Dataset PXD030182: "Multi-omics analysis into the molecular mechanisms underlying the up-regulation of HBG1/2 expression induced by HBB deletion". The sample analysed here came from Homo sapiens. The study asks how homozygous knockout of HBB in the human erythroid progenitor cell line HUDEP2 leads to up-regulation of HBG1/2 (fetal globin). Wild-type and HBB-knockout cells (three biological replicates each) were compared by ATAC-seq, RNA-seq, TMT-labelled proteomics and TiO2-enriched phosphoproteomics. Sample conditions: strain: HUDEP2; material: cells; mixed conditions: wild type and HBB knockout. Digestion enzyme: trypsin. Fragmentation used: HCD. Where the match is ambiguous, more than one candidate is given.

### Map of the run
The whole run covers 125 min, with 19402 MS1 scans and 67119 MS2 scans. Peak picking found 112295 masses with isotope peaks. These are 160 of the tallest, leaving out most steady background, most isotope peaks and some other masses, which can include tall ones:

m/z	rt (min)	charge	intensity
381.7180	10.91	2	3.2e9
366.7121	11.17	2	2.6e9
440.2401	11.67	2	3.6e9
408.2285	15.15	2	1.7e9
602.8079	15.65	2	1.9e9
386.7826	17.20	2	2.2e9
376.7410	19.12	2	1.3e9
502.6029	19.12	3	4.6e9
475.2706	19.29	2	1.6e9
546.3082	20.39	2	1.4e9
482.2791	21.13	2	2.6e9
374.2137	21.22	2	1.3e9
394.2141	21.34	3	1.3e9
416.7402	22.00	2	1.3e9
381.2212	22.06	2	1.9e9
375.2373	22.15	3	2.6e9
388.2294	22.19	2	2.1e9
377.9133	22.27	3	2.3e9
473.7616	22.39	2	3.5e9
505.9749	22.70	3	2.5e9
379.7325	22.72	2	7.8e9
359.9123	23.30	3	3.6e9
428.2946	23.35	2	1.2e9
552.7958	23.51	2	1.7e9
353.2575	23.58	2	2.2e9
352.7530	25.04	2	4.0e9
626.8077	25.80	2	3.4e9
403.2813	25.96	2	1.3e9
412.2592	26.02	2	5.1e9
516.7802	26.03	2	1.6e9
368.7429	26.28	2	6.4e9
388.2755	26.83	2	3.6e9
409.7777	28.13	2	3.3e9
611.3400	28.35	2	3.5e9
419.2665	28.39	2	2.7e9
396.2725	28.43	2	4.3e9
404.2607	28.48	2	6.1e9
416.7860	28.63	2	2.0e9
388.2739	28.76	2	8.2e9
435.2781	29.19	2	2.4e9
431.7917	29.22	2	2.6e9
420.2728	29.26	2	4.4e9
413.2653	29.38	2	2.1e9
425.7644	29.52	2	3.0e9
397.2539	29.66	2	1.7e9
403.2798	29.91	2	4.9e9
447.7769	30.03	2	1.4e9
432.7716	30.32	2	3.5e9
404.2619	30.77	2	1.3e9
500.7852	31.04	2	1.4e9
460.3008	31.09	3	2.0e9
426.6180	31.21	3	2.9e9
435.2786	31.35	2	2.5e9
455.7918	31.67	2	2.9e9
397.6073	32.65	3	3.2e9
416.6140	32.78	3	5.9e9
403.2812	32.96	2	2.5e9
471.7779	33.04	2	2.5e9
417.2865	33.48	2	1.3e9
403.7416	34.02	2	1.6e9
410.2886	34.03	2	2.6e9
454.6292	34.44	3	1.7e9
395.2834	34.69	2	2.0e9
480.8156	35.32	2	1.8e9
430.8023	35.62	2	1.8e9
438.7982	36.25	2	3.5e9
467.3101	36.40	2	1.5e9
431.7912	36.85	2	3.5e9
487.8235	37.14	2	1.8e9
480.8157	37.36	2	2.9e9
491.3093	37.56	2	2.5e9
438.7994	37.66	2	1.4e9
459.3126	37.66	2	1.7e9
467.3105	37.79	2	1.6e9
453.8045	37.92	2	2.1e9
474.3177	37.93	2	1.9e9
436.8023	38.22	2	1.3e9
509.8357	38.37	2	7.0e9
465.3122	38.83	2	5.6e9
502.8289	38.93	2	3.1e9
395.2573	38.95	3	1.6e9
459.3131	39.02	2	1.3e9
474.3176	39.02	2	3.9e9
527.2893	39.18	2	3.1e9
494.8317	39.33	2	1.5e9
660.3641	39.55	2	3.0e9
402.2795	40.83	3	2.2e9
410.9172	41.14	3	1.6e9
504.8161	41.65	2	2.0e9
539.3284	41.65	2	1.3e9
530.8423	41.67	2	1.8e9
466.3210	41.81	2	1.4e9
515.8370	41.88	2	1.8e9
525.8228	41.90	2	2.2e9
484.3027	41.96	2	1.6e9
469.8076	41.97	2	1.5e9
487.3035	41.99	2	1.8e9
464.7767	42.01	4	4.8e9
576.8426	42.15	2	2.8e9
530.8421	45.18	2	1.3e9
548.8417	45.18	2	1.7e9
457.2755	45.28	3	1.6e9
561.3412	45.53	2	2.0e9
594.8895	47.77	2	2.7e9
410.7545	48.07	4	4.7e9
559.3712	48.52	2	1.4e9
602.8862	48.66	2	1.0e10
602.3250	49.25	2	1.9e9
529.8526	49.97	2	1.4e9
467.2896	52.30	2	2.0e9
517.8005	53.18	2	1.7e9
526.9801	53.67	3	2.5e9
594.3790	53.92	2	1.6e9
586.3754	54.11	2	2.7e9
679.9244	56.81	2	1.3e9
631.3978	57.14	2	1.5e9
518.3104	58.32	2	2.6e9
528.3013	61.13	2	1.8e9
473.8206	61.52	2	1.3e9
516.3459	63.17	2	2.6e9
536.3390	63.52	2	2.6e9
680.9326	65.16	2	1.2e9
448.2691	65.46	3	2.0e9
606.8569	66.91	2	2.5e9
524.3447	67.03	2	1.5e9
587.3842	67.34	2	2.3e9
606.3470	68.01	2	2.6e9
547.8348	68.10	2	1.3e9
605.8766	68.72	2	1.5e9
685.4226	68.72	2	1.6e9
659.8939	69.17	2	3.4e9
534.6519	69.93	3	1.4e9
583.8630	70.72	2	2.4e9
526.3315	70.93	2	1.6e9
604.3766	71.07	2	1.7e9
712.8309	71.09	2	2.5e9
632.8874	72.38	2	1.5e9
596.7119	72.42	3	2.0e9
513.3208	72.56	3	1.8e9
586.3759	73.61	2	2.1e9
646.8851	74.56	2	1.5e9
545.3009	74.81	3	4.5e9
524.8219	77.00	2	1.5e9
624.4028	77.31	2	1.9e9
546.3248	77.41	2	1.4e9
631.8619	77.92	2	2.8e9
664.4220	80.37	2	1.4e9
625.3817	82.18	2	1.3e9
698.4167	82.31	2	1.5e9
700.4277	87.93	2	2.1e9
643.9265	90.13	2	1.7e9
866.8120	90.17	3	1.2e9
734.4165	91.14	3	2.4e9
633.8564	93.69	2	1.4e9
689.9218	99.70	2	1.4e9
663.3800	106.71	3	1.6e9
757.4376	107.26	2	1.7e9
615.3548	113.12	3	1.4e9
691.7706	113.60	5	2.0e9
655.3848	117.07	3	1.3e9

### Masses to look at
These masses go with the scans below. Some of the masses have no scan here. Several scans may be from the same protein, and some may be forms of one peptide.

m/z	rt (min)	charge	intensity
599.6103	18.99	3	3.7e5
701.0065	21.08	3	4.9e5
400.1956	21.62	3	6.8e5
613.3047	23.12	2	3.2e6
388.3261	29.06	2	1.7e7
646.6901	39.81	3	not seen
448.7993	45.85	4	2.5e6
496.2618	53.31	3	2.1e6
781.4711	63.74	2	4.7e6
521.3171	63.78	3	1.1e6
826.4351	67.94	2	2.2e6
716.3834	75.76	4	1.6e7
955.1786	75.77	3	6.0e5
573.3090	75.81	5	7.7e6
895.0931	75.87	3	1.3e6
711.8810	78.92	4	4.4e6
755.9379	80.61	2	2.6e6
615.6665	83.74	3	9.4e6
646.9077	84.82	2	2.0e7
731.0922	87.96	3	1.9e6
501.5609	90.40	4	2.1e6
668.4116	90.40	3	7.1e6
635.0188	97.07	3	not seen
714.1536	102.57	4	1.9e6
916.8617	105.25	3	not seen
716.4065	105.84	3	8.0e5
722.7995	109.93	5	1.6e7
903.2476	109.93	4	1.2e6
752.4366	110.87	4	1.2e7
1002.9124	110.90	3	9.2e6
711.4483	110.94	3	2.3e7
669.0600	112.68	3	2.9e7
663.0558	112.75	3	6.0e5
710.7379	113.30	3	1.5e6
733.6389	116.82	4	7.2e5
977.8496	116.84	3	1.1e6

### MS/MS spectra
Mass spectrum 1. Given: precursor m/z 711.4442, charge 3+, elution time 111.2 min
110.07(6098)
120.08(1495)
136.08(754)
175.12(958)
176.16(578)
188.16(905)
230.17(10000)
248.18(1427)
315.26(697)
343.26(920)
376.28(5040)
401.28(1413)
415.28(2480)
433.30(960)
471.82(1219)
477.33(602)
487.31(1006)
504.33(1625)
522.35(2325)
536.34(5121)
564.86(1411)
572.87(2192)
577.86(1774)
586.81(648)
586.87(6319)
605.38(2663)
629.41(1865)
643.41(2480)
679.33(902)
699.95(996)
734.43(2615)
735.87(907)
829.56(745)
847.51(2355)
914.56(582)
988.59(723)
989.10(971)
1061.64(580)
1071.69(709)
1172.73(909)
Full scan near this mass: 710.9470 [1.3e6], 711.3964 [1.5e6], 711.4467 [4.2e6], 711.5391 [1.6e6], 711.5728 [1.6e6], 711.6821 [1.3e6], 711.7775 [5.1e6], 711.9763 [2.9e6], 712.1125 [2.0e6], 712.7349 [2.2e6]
Labelled peaks: 376.28 (y1), 504.33 (y2), 605.38 (y3), 734.43 (y4), 847.51 (y5), 1061.64 (y7), 343.26 (b1), 829.56 (b3), 415.28 (b3++), 471.82 (b4++), 1071.69 (b5), 536.34 (b5++), 1172.73 (b6), 586.87 (b6++), 643.41 (b7++), 699.95 (b8++), 487.31 (y2-NH3), 577.86 (b6-H2O++), 315.26 (a1), 230.17 (whole tag)
Ranked matches:
* (+229.16)-IK(+229.16)ELETILETQK(+229.16) (99%)

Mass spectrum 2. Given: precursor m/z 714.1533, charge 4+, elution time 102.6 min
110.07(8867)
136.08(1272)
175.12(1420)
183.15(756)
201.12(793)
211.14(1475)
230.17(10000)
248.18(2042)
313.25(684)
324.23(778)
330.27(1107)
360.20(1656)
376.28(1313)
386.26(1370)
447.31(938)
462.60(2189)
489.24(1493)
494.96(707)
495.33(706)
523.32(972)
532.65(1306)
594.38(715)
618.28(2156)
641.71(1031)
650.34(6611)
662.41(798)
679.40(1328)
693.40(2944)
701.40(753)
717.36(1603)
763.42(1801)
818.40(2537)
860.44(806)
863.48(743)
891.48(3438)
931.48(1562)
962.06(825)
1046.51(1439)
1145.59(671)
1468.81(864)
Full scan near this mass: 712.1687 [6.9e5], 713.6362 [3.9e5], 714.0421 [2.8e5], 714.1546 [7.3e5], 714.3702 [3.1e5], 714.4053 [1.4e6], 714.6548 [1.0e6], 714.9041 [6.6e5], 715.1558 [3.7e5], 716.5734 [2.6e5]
Labelled peaks: 175.12 (y1), 360.20 (y3), 489.24 (y4), 618.28 (y5), 717.36 (y6), 818.40 (y7), 931.48 (y8), 1046.51 (y9), 1145.59 (y10), 1468.81 (y13), 650.34 (b4), 763.42 (b5), 891.48 (b6), 693.40 (b8++), 462.60 (b8+++), 494.96 (b9+++), 532.65 (b10+++), 962.06 (b13++), 641.71 (b13+++), 679.40 (b14+++), 863.48 (a6), 183.15 (PL-CO internal), 201.12 (TV internal), 211.14 (PL internal), 324.23 (PLL internal), 495.33 (HK(+229.16) internal), 110.07 (imm H), 230.17 (whole tag)
Ranked matches:
* (+229.16)-SFADLQHK(+229.16)PLLVDLTVEEGQR (99%)

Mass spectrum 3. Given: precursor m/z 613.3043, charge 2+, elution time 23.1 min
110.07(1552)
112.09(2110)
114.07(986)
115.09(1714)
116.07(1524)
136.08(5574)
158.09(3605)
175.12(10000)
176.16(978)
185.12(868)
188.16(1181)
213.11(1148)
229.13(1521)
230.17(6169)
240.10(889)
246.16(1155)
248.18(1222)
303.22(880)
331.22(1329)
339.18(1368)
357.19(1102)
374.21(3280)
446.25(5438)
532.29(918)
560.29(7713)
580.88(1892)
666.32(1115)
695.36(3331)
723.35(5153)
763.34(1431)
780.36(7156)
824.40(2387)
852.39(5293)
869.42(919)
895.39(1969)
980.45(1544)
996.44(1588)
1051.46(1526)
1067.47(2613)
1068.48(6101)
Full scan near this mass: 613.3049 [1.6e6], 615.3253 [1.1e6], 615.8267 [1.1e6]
Labelled peaks: 175.12 (y1), 246.16 (y2), 374.21 (y3), 666.32 (y5), 780.36 (y6), 895.39 (y7), 331.22 (b1), 446.25 (b2), 560.29 (b3), 723.35 (b4), 852.39 (b5), 980.45 (b6), 158.09 (y1-NH3), 229.13 (y2-NH3), 357.19 (y3-NH3), 763.34 (y6-NH3), 303.22 (a1), 532.29 (a3), 695.36 (a4), 824.40 (a5), 112.09 (imm R-NH3), 136.08 (imm Y), 230.17 (whole tag)
Ranked matches:
* (+229.16)-TDNYEQAR (99%)

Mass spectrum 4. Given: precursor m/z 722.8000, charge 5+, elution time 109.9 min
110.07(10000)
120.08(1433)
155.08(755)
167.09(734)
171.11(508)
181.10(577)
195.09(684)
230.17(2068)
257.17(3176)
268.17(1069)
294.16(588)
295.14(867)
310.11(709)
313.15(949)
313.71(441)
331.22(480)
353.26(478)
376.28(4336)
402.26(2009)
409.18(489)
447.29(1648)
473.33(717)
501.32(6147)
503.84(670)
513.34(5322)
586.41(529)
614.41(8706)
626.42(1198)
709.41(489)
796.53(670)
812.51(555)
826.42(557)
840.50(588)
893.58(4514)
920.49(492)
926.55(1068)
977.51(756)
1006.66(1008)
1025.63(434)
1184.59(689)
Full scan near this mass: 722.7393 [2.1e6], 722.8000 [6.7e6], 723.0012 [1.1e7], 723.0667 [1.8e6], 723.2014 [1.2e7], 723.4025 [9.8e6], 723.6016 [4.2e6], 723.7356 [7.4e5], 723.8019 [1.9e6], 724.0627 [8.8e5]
Labelled peaks: 376.28 (y1), 513.34 (y2), 257.17 (y2++), 626.42 (y3), 313.71 (y3++), 796.53 (y5), 893.58 (y6), 447.29 (y6++), 1006.66 (y7), 503.84 (y7++), 331.22 (b1), 402.26 (b2), 501.32 (b3), 614.41 (b4), 812.51 (b6), 926.55 (b7), 1025.63 (b8), 920.49 (b15++), 977.51 (b16++), 1184.59 (b20++), 473.33 (a3), 586.41 (a4), 155.08 (GP internal), 167.09 (GH-CO internal), 171.11 (AV internal), 195.09 (GH internal), 268.17 (LPG internal), 294.16 (GHV internal), 295.14 (PTN-H2O internal), 310.11 (DGH internal), 313.15 (PTN internal), 409.18 (DGHV internal), 110.07 (imm H), 120.08 (imm F), 230.17 (whole tag)
Ranked matches:
* (+229.16)-TAVIPTNVFGPHDNFNIEDGHVLPGLIHK(+229.16) (99%)

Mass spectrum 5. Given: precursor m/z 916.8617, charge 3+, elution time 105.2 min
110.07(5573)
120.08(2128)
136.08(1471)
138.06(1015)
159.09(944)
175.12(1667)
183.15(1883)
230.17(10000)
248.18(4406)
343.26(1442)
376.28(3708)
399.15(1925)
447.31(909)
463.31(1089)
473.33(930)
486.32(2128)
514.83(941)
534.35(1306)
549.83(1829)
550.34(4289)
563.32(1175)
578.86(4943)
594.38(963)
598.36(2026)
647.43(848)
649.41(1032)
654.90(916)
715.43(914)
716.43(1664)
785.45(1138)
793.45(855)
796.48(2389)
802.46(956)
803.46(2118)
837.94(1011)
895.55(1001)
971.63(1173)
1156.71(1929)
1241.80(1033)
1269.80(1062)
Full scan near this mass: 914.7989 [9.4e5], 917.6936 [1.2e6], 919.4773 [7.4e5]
Labelled peaks: 376.28 (y1), 463.31 (y2), 550.34 (y3), 649.41 (y4), 796.48 (y5), 895.55 (y6), 971.63 (b5), 486.32 (b5++), 514.83 (b6++), 1156.71 (b8), 578.86 (b8++), 1269.80 (b9), 1241.80 (a9), 399.15 (PGED internal), 120.08 (imm F), 159.09 (imm W), 230.17 (whole tag)
Ranked matches:
* (+229.16)-K(+229.16)VVADGAGLPGEDWVFVSSK(+229.16) (99%)

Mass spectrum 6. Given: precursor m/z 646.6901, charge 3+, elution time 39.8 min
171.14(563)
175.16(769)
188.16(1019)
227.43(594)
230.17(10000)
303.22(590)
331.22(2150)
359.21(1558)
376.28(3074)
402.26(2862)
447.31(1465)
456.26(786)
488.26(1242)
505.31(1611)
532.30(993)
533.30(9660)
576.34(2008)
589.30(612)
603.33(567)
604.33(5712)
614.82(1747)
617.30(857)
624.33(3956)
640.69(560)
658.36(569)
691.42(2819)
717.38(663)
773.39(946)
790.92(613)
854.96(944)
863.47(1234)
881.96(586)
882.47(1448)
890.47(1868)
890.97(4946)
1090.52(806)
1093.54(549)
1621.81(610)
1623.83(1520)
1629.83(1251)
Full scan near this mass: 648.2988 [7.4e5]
Labelled peaks: 376.28 (y1), 691.42 (y4), 863.47 (y6), 359.21 (b1), 488.26 (b2), 617.30 (b3), 624.33 (b7++), 717.38 (b9++), 773.39 (b10-NH3++), 331.22 (a1), 589.30 (a3), 640.69 (precursor-H2O+++), 230.17 (whole tag)
Ranked matches:
* (+229.16)-EEETK(+229.16)GDSVEK(+229.16) (90%)

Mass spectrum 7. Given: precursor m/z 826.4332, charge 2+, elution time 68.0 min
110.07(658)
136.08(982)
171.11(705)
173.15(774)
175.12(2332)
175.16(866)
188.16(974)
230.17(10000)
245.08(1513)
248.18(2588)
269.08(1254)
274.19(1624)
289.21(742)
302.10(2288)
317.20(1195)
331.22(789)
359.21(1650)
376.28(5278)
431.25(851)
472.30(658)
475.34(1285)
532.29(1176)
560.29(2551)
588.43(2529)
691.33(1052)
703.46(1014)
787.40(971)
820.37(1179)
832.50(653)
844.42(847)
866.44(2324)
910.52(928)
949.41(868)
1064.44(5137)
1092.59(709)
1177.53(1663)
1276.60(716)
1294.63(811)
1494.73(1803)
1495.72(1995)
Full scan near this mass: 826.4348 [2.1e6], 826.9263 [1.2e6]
Labelled peaks: 376.28 (y1), 475.34 (y2), 588.43 (y3), 703.46 (y4), 832.50 (y5), 1092.59 (y7), 317.20 (b1), 431.25 (b2), 560.29 (b3), 691.33 (b4), 820.37 (b5), 949.41 (b6), 1064.44 (b7), 1177.53 (b8), 1276.60 (b9), 289.21 (a1), 532.29 (a3), 245.08 (ED internal), 230.17 (whole tag)
Ranked matches:
* (+229.16)-SNEMEEDLVK(+229.16) (99%)
Likely interfering peptide: (+229.16)-ELAEDGYSGVEVR, charge 2, m/z 826.92; its peaks: 175.12 (y1), 274.19 (y2), 472.30 (b2), 787.40 (b5), 844.42 (b6), 866.44 (y8), 1294.63 (y12)

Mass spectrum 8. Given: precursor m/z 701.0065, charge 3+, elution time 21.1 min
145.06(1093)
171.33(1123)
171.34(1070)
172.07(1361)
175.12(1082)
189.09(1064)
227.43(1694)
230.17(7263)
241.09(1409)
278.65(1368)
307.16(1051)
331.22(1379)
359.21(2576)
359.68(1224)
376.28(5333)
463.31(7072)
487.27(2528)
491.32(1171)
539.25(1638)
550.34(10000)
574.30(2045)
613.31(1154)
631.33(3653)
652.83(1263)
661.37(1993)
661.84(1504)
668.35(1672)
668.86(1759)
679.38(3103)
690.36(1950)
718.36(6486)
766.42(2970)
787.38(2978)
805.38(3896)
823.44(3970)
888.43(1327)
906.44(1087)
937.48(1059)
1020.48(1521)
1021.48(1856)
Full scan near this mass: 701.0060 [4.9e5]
Labelled peaks: 376.28 (y1), 463.31 (y2), 550.34 (y3), 679.38 (y4), 766.42 (y5), 823.44 (y6), 937.48 (y7), 359.21 (b1), 487.27 (b2), 574.30 (b3), 631.33 (b4), 718.36 (b5), 805.38 (b6), 906.44 (b7), 1020.48 (b8), 661.37 (y4-H2O), 613.31 (b4-H2O), 787.38 (b6-H2O), 888.43 (b7-H2O), 331.22 (a1), 690.36 (a5), 145.06 (SG internal), 172.07 (NG internal), 189.09 (ST internal), 230.17 (whole tag), 1021.48 (b8 isotope)
Ranked matches:
* (+229.16)-EQSGSSTNGSNGSESSK(+229.16) (99%)

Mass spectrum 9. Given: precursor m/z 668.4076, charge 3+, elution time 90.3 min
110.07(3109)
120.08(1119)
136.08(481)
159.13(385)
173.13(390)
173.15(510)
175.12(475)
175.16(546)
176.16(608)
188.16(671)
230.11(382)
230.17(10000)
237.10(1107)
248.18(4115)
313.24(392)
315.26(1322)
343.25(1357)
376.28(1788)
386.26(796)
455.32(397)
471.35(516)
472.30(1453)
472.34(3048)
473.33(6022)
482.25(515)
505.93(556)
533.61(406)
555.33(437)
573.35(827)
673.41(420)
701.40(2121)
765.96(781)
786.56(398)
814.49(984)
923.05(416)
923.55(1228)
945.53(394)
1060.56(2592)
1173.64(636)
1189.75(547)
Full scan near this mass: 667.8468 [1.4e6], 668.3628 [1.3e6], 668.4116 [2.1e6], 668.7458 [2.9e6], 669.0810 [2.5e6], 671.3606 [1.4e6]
Labelled peaks: 376.28 (y1), 473.33 (y2), 472.34 (y4++), 1189.75 (y6), 343.25 (b1), 472.30 (b2), 573.35 (b3), 701.40 (b4), 814.49 (b5), 945.53 (b6), 1060.56 (b7), 1173.64 (b8), 765.96 (b9++), 455.32 (y2-H2O), 555.33 (b3-H2O), 315.26 (a1), 673.41 (a4), 230.11 (TQ internal), 471.35 (IK(+229.16) internal), 230.17 (whole tag)
Ranked matches:
* (+229.16)-IETQIMDIK(+229.16)PK(+229.16) (90%)

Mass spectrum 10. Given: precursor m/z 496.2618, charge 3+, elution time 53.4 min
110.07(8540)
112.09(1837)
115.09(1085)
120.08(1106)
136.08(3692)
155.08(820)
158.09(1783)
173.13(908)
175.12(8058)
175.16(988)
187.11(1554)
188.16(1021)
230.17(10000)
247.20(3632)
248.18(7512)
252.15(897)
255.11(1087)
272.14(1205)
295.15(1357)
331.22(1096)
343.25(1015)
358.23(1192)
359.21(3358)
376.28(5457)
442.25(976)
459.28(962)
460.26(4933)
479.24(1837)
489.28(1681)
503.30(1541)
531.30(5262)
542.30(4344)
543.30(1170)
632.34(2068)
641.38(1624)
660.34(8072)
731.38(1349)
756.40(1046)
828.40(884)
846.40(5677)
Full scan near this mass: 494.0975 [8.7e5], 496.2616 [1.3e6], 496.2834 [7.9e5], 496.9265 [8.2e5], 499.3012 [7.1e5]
Labelled peaks: 175.12 (y1), 542.30 (y5), 641.38 (y6), 756.40 (y7), 359.21 (b1), 460.26 (b2), 531.30 (b3), 660.34 (b4), 731.38 (b5), 846.40 (b6), 158.09 (y1-NH3), 272.14 (y2-NH3), 442.25 (b2-H2O), 828.40 (b6-H2O), 331.22 (a1), 503.30 (a3), 632.34 (a4), 112.09 (imm R-NH3), 230.17 (whole tag)
Ranked matches:
* (+229.16)-ETAEADVAS(-18.01)LNR (45%)
* none of these (55%)

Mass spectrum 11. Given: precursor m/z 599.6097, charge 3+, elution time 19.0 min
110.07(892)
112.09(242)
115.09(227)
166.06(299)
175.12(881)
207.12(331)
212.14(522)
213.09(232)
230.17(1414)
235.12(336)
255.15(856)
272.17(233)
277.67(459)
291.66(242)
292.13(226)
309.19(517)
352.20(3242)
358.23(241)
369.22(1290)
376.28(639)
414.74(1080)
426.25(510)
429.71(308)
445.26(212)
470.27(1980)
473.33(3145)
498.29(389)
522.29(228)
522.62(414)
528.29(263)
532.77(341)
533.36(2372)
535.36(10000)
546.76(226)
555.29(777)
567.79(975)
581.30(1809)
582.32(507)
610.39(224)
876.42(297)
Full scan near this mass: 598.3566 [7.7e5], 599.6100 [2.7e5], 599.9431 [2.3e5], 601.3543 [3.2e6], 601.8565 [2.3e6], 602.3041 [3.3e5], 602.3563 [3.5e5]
Labelled peaks: -
Ranked matches: unknown

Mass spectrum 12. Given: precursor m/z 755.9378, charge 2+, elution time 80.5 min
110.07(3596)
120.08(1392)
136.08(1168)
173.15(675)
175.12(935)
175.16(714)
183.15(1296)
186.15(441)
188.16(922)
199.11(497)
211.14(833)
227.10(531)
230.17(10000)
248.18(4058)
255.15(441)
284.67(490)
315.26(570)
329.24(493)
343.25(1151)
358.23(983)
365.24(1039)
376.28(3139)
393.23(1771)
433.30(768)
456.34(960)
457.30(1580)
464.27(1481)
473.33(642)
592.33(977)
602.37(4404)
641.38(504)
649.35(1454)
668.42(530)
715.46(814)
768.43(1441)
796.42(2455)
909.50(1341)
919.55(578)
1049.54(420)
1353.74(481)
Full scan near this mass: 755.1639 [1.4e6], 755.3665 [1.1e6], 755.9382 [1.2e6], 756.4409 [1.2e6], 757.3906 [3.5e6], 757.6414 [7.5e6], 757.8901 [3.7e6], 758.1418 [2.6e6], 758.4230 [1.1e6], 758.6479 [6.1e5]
Labelled peaks: 376.28 (y1), 602.37 (y3), 715.46 (y4), 358.23 (y4++), 919.55 (y6), 393.23 (b1), 464.27 (b2), 592.33 (b3), 649.35 (b4), 796.42 (b5), 909.50 (b6), 365.24 (a1), 768.43 (a5), 120.08 (imm F), 136.08 (imm Y), 230.17 (whole tag)
Ranked matches:
* (+229.16)-YAQGFLPEK(+229.16) (99%)

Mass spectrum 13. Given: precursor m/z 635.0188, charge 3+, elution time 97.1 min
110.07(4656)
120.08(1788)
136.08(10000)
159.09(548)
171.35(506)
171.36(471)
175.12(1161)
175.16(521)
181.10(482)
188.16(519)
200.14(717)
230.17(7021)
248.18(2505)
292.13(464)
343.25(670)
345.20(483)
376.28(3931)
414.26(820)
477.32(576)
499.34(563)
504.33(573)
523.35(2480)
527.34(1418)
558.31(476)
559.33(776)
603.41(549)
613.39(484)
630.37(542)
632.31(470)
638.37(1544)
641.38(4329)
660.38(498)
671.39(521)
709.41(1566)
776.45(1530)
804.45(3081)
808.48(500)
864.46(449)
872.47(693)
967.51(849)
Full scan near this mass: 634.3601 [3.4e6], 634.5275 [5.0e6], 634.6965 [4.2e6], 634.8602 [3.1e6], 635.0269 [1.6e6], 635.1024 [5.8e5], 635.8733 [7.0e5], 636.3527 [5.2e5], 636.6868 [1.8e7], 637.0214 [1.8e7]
Labelled peaks: -
Ranked matches: none found

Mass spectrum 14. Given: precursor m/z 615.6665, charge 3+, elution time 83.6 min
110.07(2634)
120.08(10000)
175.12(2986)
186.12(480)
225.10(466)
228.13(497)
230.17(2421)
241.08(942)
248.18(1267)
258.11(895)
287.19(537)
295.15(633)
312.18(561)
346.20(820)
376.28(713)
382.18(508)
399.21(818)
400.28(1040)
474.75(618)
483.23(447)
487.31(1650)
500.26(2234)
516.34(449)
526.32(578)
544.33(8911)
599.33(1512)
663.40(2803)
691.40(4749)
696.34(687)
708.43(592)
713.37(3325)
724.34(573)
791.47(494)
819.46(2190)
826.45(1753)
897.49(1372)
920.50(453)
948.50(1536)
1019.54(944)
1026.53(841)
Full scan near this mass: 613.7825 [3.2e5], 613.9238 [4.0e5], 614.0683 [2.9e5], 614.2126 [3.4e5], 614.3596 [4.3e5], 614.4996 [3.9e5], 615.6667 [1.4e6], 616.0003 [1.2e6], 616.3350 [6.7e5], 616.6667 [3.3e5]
Labelled peaks: 175.12 (y1), 312.18 (y2), 399.21 (y3), 500.26 (y4), 599.33 (y5), 713.37 (y6), 826.45 (y7), 897.49 (y8), 1026.53 (y9), 287.19 (b1), 400.28 (b2), 487.31 (b3), 544.33 (b4), 691.40 (b5), 819.46 (b6), 948.50 (b7), 1019.54 (b8), 295.15 (y2-NH3), 382.18 (y3-NH3), 483.23 (y4-NH3), 696.34 (y6-NH3), 526.32 (b4-H2O), 516.34 (a4), 663.40 (a5), 791.47 (a6), 920.50 (a7), 225.10 (SH internal), 228.13 (LN internal), 258.11 (QE internal), 110.07 (imm H), 120.08 (imm F), 230.17 (whole tag)
Ranked matches:
* (+229.16)-GLSGFQEALNVTSHR (99%)

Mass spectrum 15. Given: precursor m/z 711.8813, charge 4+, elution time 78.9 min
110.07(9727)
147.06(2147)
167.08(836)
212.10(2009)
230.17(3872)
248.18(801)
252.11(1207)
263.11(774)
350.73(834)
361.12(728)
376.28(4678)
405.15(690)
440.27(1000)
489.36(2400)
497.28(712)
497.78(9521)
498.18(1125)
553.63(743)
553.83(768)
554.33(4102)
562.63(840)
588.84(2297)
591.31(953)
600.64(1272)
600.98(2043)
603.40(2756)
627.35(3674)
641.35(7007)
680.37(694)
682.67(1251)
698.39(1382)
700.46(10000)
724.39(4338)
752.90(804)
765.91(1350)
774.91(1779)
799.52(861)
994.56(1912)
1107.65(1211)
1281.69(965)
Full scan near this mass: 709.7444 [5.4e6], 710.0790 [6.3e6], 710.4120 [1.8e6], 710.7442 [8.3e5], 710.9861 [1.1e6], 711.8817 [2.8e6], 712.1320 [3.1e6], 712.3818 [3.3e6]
Labelled peaks: 376.28 (y1), 489.36 (y2), 603.40 (y3), 700.46 (y4), 350.73 (y4++), 799.52 (y5), 440.27 (b3++), 994.56 (b4), 497.78 (b4++), 1107.65 (b5), 554.33 (b5++), 1281.69 (b6), 641.35 (b6++), 724.39 (b8++), 774.91 (b9++), 562.63 (b10+++), 600.64 (b11+++), 682.67 (b13+++), 765.91 (b9-H2O++), 167.08 (PS[-18.0106] internal), 212.10 (PN internal), 252.11 (HN internal), 361.12 (NMD internal), 498.18 (HNMD internal), 110.07 (imm H), 230.17 (whole tag), 600.98 (b11+++ isotope)
Ranked matches:
* [+229.1629]-K[+229.1629]YEDIC[+71.0371]PS[-18.0106]THNMDVPNIK[+229.1629] (30%)
* [+229.1629]-K[+229.1629]YEDIC[+71.0371]PST[-18.0106]HNMDVPNIK[+229.1629] (5%)
* none of these (65%)

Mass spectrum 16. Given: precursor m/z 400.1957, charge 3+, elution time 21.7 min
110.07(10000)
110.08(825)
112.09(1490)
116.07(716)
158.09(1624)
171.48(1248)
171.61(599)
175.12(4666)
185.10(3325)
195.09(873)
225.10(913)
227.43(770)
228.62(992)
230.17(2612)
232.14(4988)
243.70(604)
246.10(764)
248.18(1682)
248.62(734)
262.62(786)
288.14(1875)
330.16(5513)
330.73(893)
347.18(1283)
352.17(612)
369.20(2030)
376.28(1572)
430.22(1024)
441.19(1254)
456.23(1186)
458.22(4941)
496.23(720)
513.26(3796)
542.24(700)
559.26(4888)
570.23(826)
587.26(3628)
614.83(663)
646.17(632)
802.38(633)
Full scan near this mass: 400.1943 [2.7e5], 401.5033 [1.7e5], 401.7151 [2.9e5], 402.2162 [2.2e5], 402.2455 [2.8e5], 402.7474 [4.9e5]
Labelled peaks: -
Ranked matches: unidentified

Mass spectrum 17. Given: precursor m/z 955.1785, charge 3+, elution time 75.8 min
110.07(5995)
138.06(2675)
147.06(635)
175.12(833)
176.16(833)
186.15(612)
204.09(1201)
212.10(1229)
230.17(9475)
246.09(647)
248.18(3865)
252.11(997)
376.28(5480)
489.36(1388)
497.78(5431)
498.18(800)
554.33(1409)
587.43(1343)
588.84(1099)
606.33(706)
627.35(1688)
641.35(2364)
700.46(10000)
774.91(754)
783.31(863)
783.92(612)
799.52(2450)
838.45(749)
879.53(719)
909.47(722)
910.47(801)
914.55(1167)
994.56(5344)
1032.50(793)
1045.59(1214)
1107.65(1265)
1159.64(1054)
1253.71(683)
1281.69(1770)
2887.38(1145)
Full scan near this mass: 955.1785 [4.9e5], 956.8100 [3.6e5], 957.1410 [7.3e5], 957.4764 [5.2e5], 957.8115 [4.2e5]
Labelled peaks: 376.28 (y1), 489.36 (y2), 700.46 (y4), 799.52 (y5), 914.55 (y6), 1045.59 (y7), 1159.64 (y8), 587.43 (b1), 879.53 (b3), 994.56 (b4), 497.78 (b4++), 1107.65 (b5), 554.33 (b5++), 1281.69 (b6), 641.35 (b6++), 783.92 (b9++), 909.47 (b11++), 1032.50 (b13++), 774.91 (b9-H2O++), 212.10 (PN internal), 246.09 (NM internal), 252.11 (HN internal), 498.18 (HNMD internal), 110.07 (imm H), 230.17 (whole tag)
Ranked matches:
* [+229.1629]-K[+229.1629]YEDIC[+71.0371]PSTHNMDVPNIK[+229.1629] selected as M+1 (90%)

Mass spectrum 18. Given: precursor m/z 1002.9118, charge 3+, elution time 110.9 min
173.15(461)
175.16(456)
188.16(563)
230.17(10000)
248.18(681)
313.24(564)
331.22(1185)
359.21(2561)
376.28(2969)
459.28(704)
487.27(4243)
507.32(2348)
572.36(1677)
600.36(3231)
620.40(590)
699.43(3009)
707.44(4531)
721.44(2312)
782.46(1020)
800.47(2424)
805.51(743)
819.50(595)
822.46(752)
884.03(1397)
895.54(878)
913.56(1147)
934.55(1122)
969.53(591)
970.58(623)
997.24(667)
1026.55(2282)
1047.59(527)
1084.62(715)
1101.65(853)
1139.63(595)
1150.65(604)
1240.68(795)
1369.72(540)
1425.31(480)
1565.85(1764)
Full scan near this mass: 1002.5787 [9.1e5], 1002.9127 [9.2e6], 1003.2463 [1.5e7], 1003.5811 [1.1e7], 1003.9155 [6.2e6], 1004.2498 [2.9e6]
Labelled peaks: 376.28 (y1), 507.32 (y2), 620.40 (y3), 707.44 (y4), 822.46 (y5), 969.53 (y6), 1026.55 (y7), 1139.63 (y8), 1240.68 (y9), 1369.72 (y10), 1565.85 (y12), 1047.59 (y15++), 359.21 (b1), 487.27 (b2), 600.36 (b3), 699.43 (b4), 800.47 (b5), 913.56 (b6), 970.58 (b7), 1084.62 (b8), 721.44 (b9++), 819.50 (b11++), 884.03 (b12++), 934.55 (b13++), 1150.65 (b17++), 782.46 (b5-H2O), 895.54 (b6-H2O), 331.22 (a1), 459.28 (a2), 572.36 (a3), 997.24 (precursor-NH3+++), 230.17 (whole tag)
Ranked matches:
* (+229.16)-EQIVTIGNK(+229.16)PVETIGFDSIMK(+229.16) (99%)

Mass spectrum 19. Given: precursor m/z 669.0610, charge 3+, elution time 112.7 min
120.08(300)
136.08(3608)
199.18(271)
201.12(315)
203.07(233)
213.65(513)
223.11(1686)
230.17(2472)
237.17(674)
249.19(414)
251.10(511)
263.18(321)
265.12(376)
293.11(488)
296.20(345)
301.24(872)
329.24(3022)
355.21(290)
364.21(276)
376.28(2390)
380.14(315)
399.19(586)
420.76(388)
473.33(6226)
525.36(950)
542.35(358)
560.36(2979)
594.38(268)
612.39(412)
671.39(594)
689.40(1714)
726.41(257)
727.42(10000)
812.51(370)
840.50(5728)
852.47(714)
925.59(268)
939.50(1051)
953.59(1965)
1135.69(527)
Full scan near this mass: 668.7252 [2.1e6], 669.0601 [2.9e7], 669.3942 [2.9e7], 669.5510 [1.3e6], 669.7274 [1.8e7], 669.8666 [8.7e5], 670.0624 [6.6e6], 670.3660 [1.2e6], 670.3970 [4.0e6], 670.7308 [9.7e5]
Labelled peaks: 376.28 (y1), 473.33 (y2), 237.17 (y2++), 560.36 (y3), 689.40 (y4), 852.47 (y5), 939.50 (y6), 329.24 (b1), 525.36 (b3), 612.39 (b4), 727.42 (b5), 840.50 (b6), 953.59 (b7), 542.35 (y3-H2O), 671.39 (y4-H2O), 594.38 (b4-H2O), 1135.69 (b9-H2O), 301.24 (a1), 812.51 (a6), 925.59 (a7), 201.12 (LS internal), 203.07 (SD internal), 223.11 (SY-CO internal), 251.10 (SY internal), 265.12 (YE-CO internal), 293.11 (YE internal), 380.14 (SYE internal), 399.19 (PVSD internal), 136.08 (imm Y), 230.17 (whole tag)
Ranked matches:
* (+229.16)-VPVSDLLLSYESPK(+229.16) (99%)

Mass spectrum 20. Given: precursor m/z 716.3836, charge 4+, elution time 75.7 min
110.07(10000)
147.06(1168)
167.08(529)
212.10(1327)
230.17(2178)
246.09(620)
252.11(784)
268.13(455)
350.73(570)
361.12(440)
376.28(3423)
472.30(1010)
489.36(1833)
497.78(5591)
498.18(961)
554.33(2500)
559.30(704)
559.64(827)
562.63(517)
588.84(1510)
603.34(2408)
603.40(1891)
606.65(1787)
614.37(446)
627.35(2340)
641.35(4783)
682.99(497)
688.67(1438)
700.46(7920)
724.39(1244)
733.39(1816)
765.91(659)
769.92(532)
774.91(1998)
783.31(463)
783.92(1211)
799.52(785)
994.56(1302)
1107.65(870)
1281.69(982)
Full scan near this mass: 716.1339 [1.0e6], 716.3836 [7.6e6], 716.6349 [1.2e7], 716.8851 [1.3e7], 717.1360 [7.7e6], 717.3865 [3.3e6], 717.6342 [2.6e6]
Labelled peaks: 376.28 (y1), 489.36 (y2), 603.40 (y3), 700.46 (y4), 350.73 (y4++), 799.52 (y5), 994.56 (b4), 497.78 (b4++), 1107.65 (b5), 554.33 (b5++), 1281.69 (b6), 641.35 (b6++), 733.39 (b8++), 783.92 (b9++), 606.65 (b11+++), 688.67 (b13+++), 724.39 (b8-H2O++), 774.91 (b9-H2O++), 212.10 (PN internal), 246.09 (NM internal), 252.11 (HN internal), 361.12 (NMD internal), 498.18 (HNMD internal), 110.07 (imm H), 230.17 (whole tag)
Ranked matches:
* [+229.1629]-K[+229.1629]YEDIC[+71.0371]PSTHNMDVPNIK[+229.1629] (90%)

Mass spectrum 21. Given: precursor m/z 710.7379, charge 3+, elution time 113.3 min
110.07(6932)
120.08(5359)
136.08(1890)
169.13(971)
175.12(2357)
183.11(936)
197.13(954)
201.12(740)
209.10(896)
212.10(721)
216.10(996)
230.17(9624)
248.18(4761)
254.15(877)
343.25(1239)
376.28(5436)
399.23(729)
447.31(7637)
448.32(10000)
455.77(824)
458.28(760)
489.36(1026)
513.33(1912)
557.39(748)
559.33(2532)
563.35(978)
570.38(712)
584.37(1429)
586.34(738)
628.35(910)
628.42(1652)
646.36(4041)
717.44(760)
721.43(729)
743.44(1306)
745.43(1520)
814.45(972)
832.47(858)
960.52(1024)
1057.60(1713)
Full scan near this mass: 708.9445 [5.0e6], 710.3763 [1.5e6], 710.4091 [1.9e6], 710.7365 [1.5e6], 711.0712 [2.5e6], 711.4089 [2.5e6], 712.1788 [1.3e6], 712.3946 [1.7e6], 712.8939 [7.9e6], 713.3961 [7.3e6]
Labelled peaks: 175.12 (y1), 628.42 (y5), 743.44 (y6), 1057.60 (y9), 559.33 (b3), 646.36 (b4), 745.43 (b5), 832.47 (b6), 960.52 (b7), 628.35 (b4-H2O), 814.45 (b6-H2O), 717.44 (a5), 230.17 (whole tag)
Ranked matches:
* (+229.16)-TLDSVSQISNIDLLNLR (98%)

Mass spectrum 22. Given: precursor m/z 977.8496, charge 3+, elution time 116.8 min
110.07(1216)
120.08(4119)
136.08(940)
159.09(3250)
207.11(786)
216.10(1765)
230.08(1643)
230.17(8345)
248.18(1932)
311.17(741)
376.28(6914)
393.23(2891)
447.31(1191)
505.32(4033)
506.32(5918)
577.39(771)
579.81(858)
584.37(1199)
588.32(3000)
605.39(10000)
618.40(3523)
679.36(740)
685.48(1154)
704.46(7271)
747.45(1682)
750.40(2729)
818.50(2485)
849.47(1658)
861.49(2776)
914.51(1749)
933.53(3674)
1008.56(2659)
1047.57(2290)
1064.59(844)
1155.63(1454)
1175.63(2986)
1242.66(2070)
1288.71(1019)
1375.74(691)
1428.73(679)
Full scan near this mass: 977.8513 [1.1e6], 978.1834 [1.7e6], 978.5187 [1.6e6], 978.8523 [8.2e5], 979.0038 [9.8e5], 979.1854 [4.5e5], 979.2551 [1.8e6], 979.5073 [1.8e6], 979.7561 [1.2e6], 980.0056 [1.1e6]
Labelled peaks: 376.28 (y1), 505.32 (y2), 618.40 (y3), 747.45 (y4), 861.49 (y5), 1008.56 (y6), 1155.63 (y7), 1242.66 (y8), 1428.73 (y9), 393.23 (b1), 506.32 (b2), 605.39 (b3), 704.46 (b4), 818.50 (b5), 933.53 (b6), 1047.57 (b7), 1175.63 (b8), 1288.71 (b9), 1375.74 (b10), 577.39 (a3), 216.10 (SQ internal), 230.08 (ND internal), 120.08 (imm F), 136.08 (imm Y), 159.09 (imm W), 230.17 (whole tag)
Ranked matches:
* (+229.16)-YLVVNDNQISQWSFFNELEK(+229.16) (99%)

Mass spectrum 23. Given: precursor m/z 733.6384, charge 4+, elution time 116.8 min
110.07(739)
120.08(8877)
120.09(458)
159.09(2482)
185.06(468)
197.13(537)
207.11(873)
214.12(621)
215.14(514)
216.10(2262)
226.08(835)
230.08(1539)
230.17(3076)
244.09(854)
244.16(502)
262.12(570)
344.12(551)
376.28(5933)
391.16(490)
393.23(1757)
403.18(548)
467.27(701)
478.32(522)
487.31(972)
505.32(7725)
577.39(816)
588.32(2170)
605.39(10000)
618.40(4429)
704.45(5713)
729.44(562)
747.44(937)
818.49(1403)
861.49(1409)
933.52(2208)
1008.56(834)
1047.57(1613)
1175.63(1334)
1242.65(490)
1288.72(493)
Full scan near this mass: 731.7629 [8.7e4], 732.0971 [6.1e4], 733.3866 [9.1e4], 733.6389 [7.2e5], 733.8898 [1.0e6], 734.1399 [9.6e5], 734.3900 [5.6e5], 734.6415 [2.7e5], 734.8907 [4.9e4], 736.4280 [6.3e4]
Same neutral mass as scan 22, in a different charge state and at about the same time. Shared peaks include scan 22's b9, y1, y2, y3, y4, y5, y6 and y8.
Labelled peaks: 376.28 (y1), 505.32 (y2), 618.40 (y3), 747.44 (y4), 861.49 (y5), 1008.56 (y6), 1242.65 (y8), 393.23 (b1), 605.39 (b3), 704.45 (b4), 818.49 (b5), 933.52 (b6), 1047.57 (b7), 1175.63 (b8), 1288.72 (b9), 487.31 (y2-H2O), 244.16 (y2-H2O++), 729.44 (y4-H2O), 478.32 (a2), 577.39 (a3), 214.12 (VN internal), 216.10 (SQ internal), 226.08 (NE-H2O internal), 230.08 (ND internal), 244.09 (NE internal), 262.12 (FN internal), 344.12 (NDN internal), 391.16 (FNE internal), 120.08 (imm F), 159.09 (imm W), 230.17 (whole tag)
Ranked matches:
* (+229.16)-YLVVNDNQISQWSFFNELEK(+229.16) (99%)

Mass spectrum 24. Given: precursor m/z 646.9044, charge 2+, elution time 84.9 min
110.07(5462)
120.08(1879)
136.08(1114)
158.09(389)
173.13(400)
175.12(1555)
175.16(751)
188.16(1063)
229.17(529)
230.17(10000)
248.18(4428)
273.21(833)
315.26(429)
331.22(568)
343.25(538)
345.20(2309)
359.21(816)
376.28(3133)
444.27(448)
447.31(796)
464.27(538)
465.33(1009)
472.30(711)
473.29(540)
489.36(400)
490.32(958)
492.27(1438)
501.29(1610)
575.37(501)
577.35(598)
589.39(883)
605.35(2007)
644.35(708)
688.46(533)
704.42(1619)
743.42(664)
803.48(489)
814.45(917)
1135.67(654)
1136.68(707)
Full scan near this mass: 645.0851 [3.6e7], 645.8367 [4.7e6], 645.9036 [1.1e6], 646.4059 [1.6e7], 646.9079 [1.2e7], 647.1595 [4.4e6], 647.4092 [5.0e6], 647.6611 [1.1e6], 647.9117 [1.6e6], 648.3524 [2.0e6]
Labelled peaks: 376.28 (y1), 490.32 (y2), 589.39 (y3), 688.46 (y4), 345.20 (b1), 492.27 (b2), 605.35 (b3), 704.42 (b4), 803.48 (b5), 473.29 (y2-NH3), 464.27 (a2), 577.35 (a3), 120.08 (imm F), 230.17 (whole tag)
Ranked matches:
* (+229.16)-DFLVVNK(+229.16) (99%)

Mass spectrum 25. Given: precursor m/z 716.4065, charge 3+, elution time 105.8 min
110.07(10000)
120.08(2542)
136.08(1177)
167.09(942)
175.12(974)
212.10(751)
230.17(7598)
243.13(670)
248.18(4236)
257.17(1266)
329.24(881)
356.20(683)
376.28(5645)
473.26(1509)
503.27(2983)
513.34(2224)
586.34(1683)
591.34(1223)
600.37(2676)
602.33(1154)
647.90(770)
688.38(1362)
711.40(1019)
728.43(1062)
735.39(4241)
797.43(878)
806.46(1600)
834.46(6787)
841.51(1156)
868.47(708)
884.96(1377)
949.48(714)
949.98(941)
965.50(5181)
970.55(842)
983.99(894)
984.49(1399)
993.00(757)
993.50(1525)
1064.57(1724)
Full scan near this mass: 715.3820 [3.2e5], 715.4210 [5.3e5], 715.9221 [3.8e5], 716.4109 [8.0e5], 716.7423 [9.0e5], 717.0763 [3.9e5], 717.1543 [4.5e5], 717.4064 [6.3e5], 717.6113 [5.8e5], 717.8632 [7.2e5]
Labelled peaks: 376.28 (y1), 513.34 (y2), 257.17 (y2++), 600.37 (y3), 728.43 (y4), 841.51 (y5), 970.55 (y6), 329.24 (b1), 591.34 (b3), 735.39 (b5), 834.46 (b6), 965.50 (b7), 1064.57 (b8), 711.40 (y4-NH3), 356.20 (y4-NH3++), 806.46 (a6), 243.13 (IE internal), 110.07 (imm H), 120.08 (imm F), 230.17 (whole tag)
Ranked matches:
* (+229.16)-VFDSGVMVIELQSHK(+229.16) (99%)

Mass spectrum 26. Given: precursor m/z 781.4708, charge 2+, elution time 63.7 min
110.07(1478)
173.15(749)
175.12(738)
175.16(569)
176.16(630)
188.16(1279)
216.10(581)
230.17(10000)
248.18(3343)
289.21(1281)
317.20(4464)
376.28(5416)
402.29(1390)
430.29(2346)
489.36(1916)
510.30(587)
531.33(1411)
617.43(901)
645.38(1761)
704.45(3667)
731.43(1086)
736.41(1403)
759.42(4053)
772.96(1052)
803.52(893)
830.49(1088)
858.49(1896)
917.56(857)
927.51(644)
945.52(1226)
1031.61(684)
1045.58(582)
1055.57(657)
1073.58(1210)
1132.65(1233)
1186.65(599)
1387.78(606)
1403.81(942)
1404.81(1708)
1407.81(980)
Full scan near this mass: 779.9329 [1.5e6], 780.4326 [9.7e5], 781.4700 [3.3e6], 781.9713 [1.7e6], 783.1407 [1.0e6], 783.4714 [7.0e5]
Labelled peaks: 376.28 (y1), 489.36 (y2), 704.45 (y4), 803.52 (y5), 917.56 (y6), 1031.61 (y7), 1132.65 (y8), 317.20 (b1), 430.29 (b2), 531.33 (b3), 645.38 (b4), 759.42 (b5), 858.49 (b6), 945.52 (b7), 1073.58 (b8), 1186.65 (b9), 927.51 (b7-H2O), 1055.57 (b8-H2O), 289.21 (a1), 402.29 (a2), 731.43 (a5), 830.49 (a6), 1045.58 (a8), 772.96 (precursor-NH3++), 216.10 (TN internal), 230.17 (whole tag)
Ranked matches:
* (+229.16)-SITNNVSQIK(+229.16) (99%)

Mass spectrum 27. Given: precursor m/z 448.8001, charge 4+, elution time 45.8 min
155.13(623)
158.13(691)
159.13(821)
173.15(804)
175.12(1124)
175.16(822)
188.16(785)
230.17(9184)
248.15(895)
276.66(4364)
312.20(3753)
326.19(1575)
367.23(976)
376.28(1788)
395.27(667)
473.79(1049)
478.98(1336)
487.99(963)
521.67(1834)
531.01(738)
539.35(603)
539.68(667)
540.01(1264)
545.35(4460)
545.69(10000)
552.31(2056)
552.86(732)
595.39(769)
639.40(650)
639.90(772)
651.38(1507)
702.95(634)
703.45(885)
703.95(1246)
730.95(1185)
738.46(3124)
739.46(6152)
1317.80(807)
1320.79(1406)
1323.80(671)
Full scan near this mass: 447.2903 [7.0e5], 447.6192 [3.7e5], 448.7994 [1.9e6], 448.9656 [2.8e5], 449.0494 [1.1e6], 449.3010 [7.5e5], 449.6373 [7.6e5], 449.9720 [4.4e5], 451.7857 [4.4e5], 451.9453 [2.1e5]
Labelled peaks: 376.28 (y1), 552.86 (y5++), 487.99 (y6+++), 473.79 (b4++), 230.17 (whole tag)
Ranked matches:
* (+229.16)-TK(+229.16)EELK(+229.16)K(+229.16) (55%)
* (+229.16)-TEK(+229.16)EK(+229.16)LK(+229.16) (5%)
* (+229.16)-ETK(+229.16)ELK(+229.16)K(+229.16) (5%)
* none of these (35%)

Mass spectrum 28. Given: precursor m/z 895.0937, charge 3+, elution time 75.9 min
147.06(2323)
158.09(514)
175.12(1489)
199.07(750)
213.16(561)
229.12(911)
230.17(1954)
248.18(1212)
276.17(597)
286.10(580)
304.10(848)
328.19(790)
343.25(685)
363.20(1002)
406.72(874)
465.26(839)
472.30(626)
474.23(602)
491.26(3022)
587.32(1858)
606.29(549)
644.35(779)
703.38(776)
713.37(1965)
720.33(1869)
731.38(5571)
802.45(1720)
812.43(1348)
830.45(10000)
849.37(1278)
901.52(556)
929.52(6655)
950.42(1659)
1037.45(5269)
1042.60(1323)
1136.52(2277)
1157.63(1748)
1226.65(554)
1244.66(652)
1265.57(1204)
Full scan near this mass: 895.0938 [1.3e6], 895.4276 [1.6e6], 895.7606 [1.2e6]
Labelled peaks: 175.12 (y1), 276.17 (y2), 363.20 (y3), 491.26 (y4), 606.29 (y5), 720.33 (y6), 849.37 (y7), 950.42 (y8), 1037.45 (y9), 1136.52 (y10), 1265.57 (y11), 343.25 (b1), 472.30 (b2), 587.32 (b3), 644.35 (b4), 731.38 (b5), 830.45 (b6), 929.52 (b7), 1042.60 (b8), 1157.63 (b9), 1244.66 (b10), 158.09 (y1-NH3), 474.23 (y4-NH3), 713.37 (b5-H2O), 812.43 (b6-H2O), 1226.65 (b10-H2O), 703.38 (a5), 802.45 (a6), 901.52 (a7), 213.16 (VL internal), 229.12 (LD internal), 304.10 (C[+71.0371]E internal), 328.19 (VLD internal), 230.17 (whole tag)
Ranked matches:
* [+229.1629]-IEDGSVVLDSC[+71.0371]EVSTENDQSTR (90%)

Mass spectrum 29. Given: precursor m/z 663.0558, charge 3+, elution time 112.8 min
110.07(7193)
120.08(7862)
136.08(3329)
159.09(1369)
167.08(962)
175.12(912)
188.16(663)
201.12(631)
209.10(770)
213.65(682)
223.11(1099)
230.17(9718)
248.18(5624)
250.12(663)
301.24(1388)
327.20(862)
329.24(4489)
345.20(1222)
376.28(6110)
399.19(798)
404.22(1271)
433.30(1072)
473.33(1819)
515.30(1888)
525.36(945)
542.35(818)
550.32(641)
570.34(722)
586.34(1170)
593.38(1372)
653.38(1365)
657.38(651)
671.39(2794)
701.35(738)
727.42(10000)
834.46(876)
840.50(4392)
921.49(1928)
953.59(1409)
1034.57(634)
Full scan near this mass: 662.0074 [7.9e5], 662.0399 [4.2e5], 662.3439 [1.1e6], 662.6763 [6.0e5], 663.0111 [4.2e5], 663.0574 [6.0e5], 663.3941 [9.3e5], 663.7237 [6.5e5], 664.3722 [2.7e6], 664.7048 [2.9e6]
Against scan 19, this peptide measures about 18.02 Da lighter. Shared peaks include scan 19's b1, b3, b5, b6, b7, y1 and y2. Moved by the same mass: scan 19's y3 to 542.35, y4 to 671.39, y5 to 834.46, y6 to 921.49.
Labelled peaks: 376.28 (y1), 473.33 (y2), 542.35 (y3), 671.39 (y4), 834.46 (y5), 921.49 (y6), 1034.57 (y7), 329.24 (b1), 525.36 (b3), 727.42 (b5), 840.50 (b6), 953.59 (b7), 653.38 (y4-H2O), 327.20 (y4-H2O++), 301.24 (a1), 657.38 (precursor-NH3+++), 167.08 (S(-18.01)P internal), 201.12 (LS internal), 399.19 (PVSD internal), 136.08 (imm Y), 230.17 (whole tag)
Ranked matches:
* (+229.16)-VPVSDLLLSYES(-18.01)PK(+229.16) (80%)
* (+229.16)-VPVSDLLLSYE(-18.01)SPK(+229.16) (10%)

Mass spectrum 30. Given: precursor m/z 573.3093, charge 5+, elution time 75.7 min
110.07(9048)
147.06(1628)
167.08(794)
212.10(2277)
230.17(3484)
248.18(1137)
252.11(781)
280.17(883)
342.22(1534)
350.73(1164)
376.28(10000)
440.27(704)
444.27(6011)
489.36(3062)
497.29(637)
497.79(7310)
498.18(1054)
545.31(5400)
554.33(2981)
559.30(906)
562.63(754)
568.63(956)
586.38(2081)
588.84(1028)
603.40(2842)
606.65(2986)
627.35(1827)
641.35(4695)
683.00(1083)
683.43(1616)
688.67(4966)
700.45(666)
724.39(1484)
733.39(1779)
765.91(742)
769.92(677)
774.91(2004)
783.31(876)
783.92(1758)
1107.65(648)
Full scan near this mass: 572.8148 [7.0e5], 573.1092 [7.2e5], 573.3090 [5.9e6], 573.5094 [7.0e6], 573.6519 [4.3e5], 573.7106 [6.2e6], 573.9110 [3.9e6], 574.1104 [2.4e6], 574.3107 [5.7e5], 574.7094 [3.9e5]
The same neutral mass as scan 20, in a different charge state and at about the same time. The peaks in common include scan 20's b9++, b11+++, b13+++, y1, y2, y3, y4 and y4++.
Labelled peaks: 376.28 (y1), 489.36 (y2), 603.40 (y3), 700.45 (y4), 350.73 (y4++), 440.27 (b3++), 497.79 (b4++), 1107.65 (b5), 554.33 (b5++), 641.35 (b6++), 733.39 (b8++), 783.92 (b9++), 568.63 (b10+++), 606.65 (b11+++), 688.67 (b13+++), 586.38 (y3-NH3), 683.43 (y4-NH3), 342.22 (y4-NH3++), 724.39 (b8-H2O++), 774.91 (b9-H2O++), 212.10 (PN internal), 252.11 (HN internal), 498.18 (HNMD internal), 110.07 (imm H), 230.17 (whole tag)
Ranked matches:
* [+229.1629]-K[+229.1629]YEDIC[+71.0371]PSTHNMDVPNIK[+229.1629] (90%)

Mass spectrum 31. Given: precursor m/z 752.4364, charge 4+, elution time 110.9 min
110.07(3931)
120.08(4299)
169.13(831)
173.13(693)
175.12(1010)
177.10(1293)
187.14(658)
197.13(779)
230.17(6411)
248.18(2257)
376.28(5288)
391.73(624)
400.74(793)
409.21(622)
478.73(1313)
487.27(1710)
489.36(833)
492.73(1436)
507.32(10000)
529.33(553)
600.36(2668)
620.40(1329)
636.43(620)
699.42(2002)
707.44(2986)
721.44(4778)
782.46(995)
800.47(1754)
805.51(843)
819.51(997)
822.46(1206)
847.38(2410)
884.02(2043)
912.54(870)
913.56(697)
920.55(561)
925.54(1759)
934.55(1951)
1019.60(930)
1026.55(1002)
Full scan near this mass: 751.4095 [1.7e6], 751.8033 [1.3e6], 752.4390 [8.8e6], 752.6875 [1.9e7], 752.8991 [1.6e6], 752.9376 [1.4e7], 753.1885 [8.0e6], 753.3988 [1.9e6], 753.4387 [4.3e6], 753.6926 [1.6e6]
Same neutral mass as scan 18, in a different charge state and at about the same time. The peaks in common include that scan's b12++, b13++, y1, y2, y3, y4, y5 and y7.
Labelled peaks: 376.28 (y1), 507.32 (y2), 620.40 (y3), 707.44 (y4), 822.46 (y5), 1026.55 (y7), 487.27 (b2), 600.36 (b3), 699.42 (b4), 800.47 (b5), 913.56 (b6), 721.44 (b9++), 819.51 (b11++), 884.02 (b12++), 934.55 (b13++), 1019.60 (b15++), 782.46 (b5-H2O), 925.54 (b13-H2O++), 169.13 (PV-CO internal), 197.13 (PV internal), 529.33 (GNK(+229.16) internal), 120.08 (imm F), 230.17 (whole tag)
Ranked matches:
* (+229.16)-EQIVTIGNK(+229.16)PVETIGFDSIMK(+229.16) (99%)

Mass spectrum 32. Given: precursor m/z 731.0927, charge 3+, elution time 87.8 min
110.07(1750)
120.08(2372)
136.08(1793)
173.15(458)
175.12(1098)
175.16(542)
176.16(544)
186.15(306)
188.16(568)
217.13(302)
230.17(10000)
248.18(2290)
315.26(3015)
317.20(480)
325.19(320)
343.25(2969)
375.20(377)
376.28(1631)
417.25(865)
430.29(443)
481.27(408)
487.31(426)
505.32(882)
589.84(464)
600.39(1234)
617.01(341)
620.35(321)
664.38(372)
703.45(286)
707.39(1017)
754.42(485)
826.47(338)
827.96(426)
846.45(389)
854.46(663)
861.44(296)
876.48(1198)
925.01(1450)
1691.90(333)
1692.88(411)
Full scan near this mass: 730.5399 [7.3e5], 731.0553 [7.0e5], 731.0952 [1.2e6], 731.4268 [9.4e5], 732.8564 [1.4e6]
Labelled peaks: 376.28 (y1), 505.32 (y2), 620.35 (y3), 589.84 (y6++), 754.42 (y9++), 827.96 (y10++), 876.48 (y11++), 925.01 (y12++), 617.01 (y12+++), 343.25 (b1), 487.31 (y2-H2O), 315.26 (a1), 120.08 (imm F), 230.17 (whole tag)
Ranked matches:
* (+229.16)-IPPFSLESNK(+229.16)DEK(+229.16) (99%)

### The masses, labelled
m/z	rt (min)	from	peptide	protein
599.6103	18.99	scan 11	unassigned	-
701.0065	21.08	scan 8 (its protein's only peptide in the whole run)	(+229.16)-EQSGSSTNGSNGSESSK(+229.16)	SP1 (rests on one peptide)
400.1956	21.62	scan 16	unassigned	-
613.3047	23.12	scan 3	(+229.16)-TDNYEQAR	GFUS
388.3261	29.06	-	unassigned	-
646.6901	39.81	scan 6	(+229.16)-EEETK(+229.16)GDSVEK(+229.16)	ZC3H14
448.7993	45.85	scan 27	(+229.16)-TK(+229.16)EELK(+229.16)K(+229.16) (uncertain)	KIF20B (or a close relative), if the peptide is right
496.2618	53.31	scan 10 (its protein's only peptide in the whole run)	(+229.16)-ETAEADVAS(-18.01)LNR (only a guess)	TPM1 (or a close relative), if the peptide is right (rests on one peptide)
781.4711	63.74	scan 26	(+229.16)-SITNNVSQIK(+229.16)	KIF20B
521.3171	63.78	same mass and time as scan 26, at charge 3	(+229.16)-SITNNVSQIK(+229.16)	KIF20B
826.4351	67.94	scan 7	(+229.16)-SNEMEEDLVK(+229.16)	KIF20B
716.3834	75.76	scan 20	[+229.1629]-K[+229.1629]YEDIC[+71.0371]PSTHNMDVPNIK[+229.1629]	EIF5A (or a close relative)
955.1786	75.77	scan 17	[+229.1629]-K[+229.1629]YEDIC[+71.0371]PSTHNMDVPNIK[+229.1629] selected as M+1	EIF5A (or a close relative)
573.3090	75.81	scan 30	[+229.1629]-K[+229.1629]YEDIC[+71.0371]PSTHNMDVPNIK[+229.1629]	EIF5A (or a close relative)
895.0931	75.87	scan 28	[+229.1629]-IEDGSVVLDSC[+71.0371]EVSTENDQSTR	KIF20B
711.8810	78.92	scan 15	[+229.1629]-K[+229.1629]YEDIC[+71.0371]PS[-18.0106]THNMDVPNIK[+229.1629] (only a guess)	EIF5A (or a close relative), if the peptide is right
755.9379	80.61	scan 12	(+229.16)-YAQGFLPEK(+229.16)	PHC2
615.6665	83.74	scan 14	(+229.16)-GLSGFQEALNVTSHR	TNIK
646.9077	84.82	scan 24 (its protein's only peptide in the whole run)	(+229.16)-DFLVVNK(+229.16)	RPUSD1 (rests on one peptide)
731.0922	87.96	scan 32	(+229.16)-IPPFSLESNK(+229.16)DEK(+229.16)	POLDIP2
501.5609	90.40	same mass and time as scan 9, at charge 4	(+229.16)-IETQIMDIK(+229.16)PK(+229.16)	KIF20B
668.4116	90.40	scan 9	(+229.16)-IETQIMDIK(+229.16)PK(+229.16)	KIF20B
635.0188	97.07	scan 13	unassigned	-
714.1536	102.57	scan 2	(+229.16)-SFADLQHK(+229.16)PLLVDLTVEEGQR	TNIK
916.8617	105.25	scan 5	(+229.16)-K(+229.16)VVADGAGLPGEDWVFVSSK(+229.16)	GFUS
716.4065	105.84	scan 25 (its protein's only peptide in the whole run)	(+229.16)-VFDSGVMVIELQSHK(+229.16)	VPS36 (rests on one peptide)
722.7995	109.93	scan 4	(+229.16)-TAVIPTNVFGPHDNFNIEDGHVLPGLIHK(+229.16)	GFUS
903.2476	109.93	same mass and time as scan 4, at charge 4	(+229.16)-TAVIPTNVFGPHDNFNIEDGHVLPGLIHK(+229.16)	GFUS
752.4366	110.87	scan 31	(+229.16)-EQIVTIGNK(+229.16)PVETIGFDSIMK(+229.16)	TBCE
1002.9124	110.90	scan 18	(+229.16)-EQIVTIGNK(+229.16)PVETIGFDSIMK(+229.16)	TBCE
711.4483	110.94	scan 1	(+229.16)-IK(+229.16)ELETILETQK(+229.16)	KIF20B
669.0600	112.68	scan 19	(+229.16)-VPVSDLLLSYESPK(+229.16)	TBCE
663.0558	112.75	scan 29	(+229.16)-VPVSDLLLSYES(-18.01)PK(+229.16) (site uncertain)	TBCE
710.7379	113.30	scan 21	(+229.16)-TLDSVSQISNIDLLNLR	KIF20B
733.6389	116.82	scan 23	(+229.16)-YLVVNDNQISQWSFFNELEK(+229.16)	TBCE
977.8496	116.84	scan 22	(+229.16)-YLVVNDNQISQWSFFNELEK(+229.16)	TBCE

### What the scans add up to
- Scans 1, 7, 9, 21, 26 and 28: 6 peptides of Kinesin-like protein KIF20B (KIF20B, Q96Q89). These scans cover residues 974-983, 994-1010, 1163-1174, 1560-1570, 1596-1617 and 1658-1667 of its 1820 residues. Scan 27 may belong here too.
- Scans 2 and 14: 2 peptides of TRAF2 and NCK-interacting protein kinase (TNIK, Q9UKE5). These scans cover residues 618-632 and 1184-1204 of its 1360 residues.
- Scans 3, 4 and 5: 3 peptides of GDP-L-fucose synthase (GFUS, Q13630). These scans cover residues 25-44, 166-194 and 313-320 of its 321 residues.
- Scans 18, 19, 22, 23, 29 and 31: 3 peptides of Tubulin-specific chaperone E (TBCE, Q15813). These scans cover residues 101-121, 311-330 and 484-497 of its 527 residues.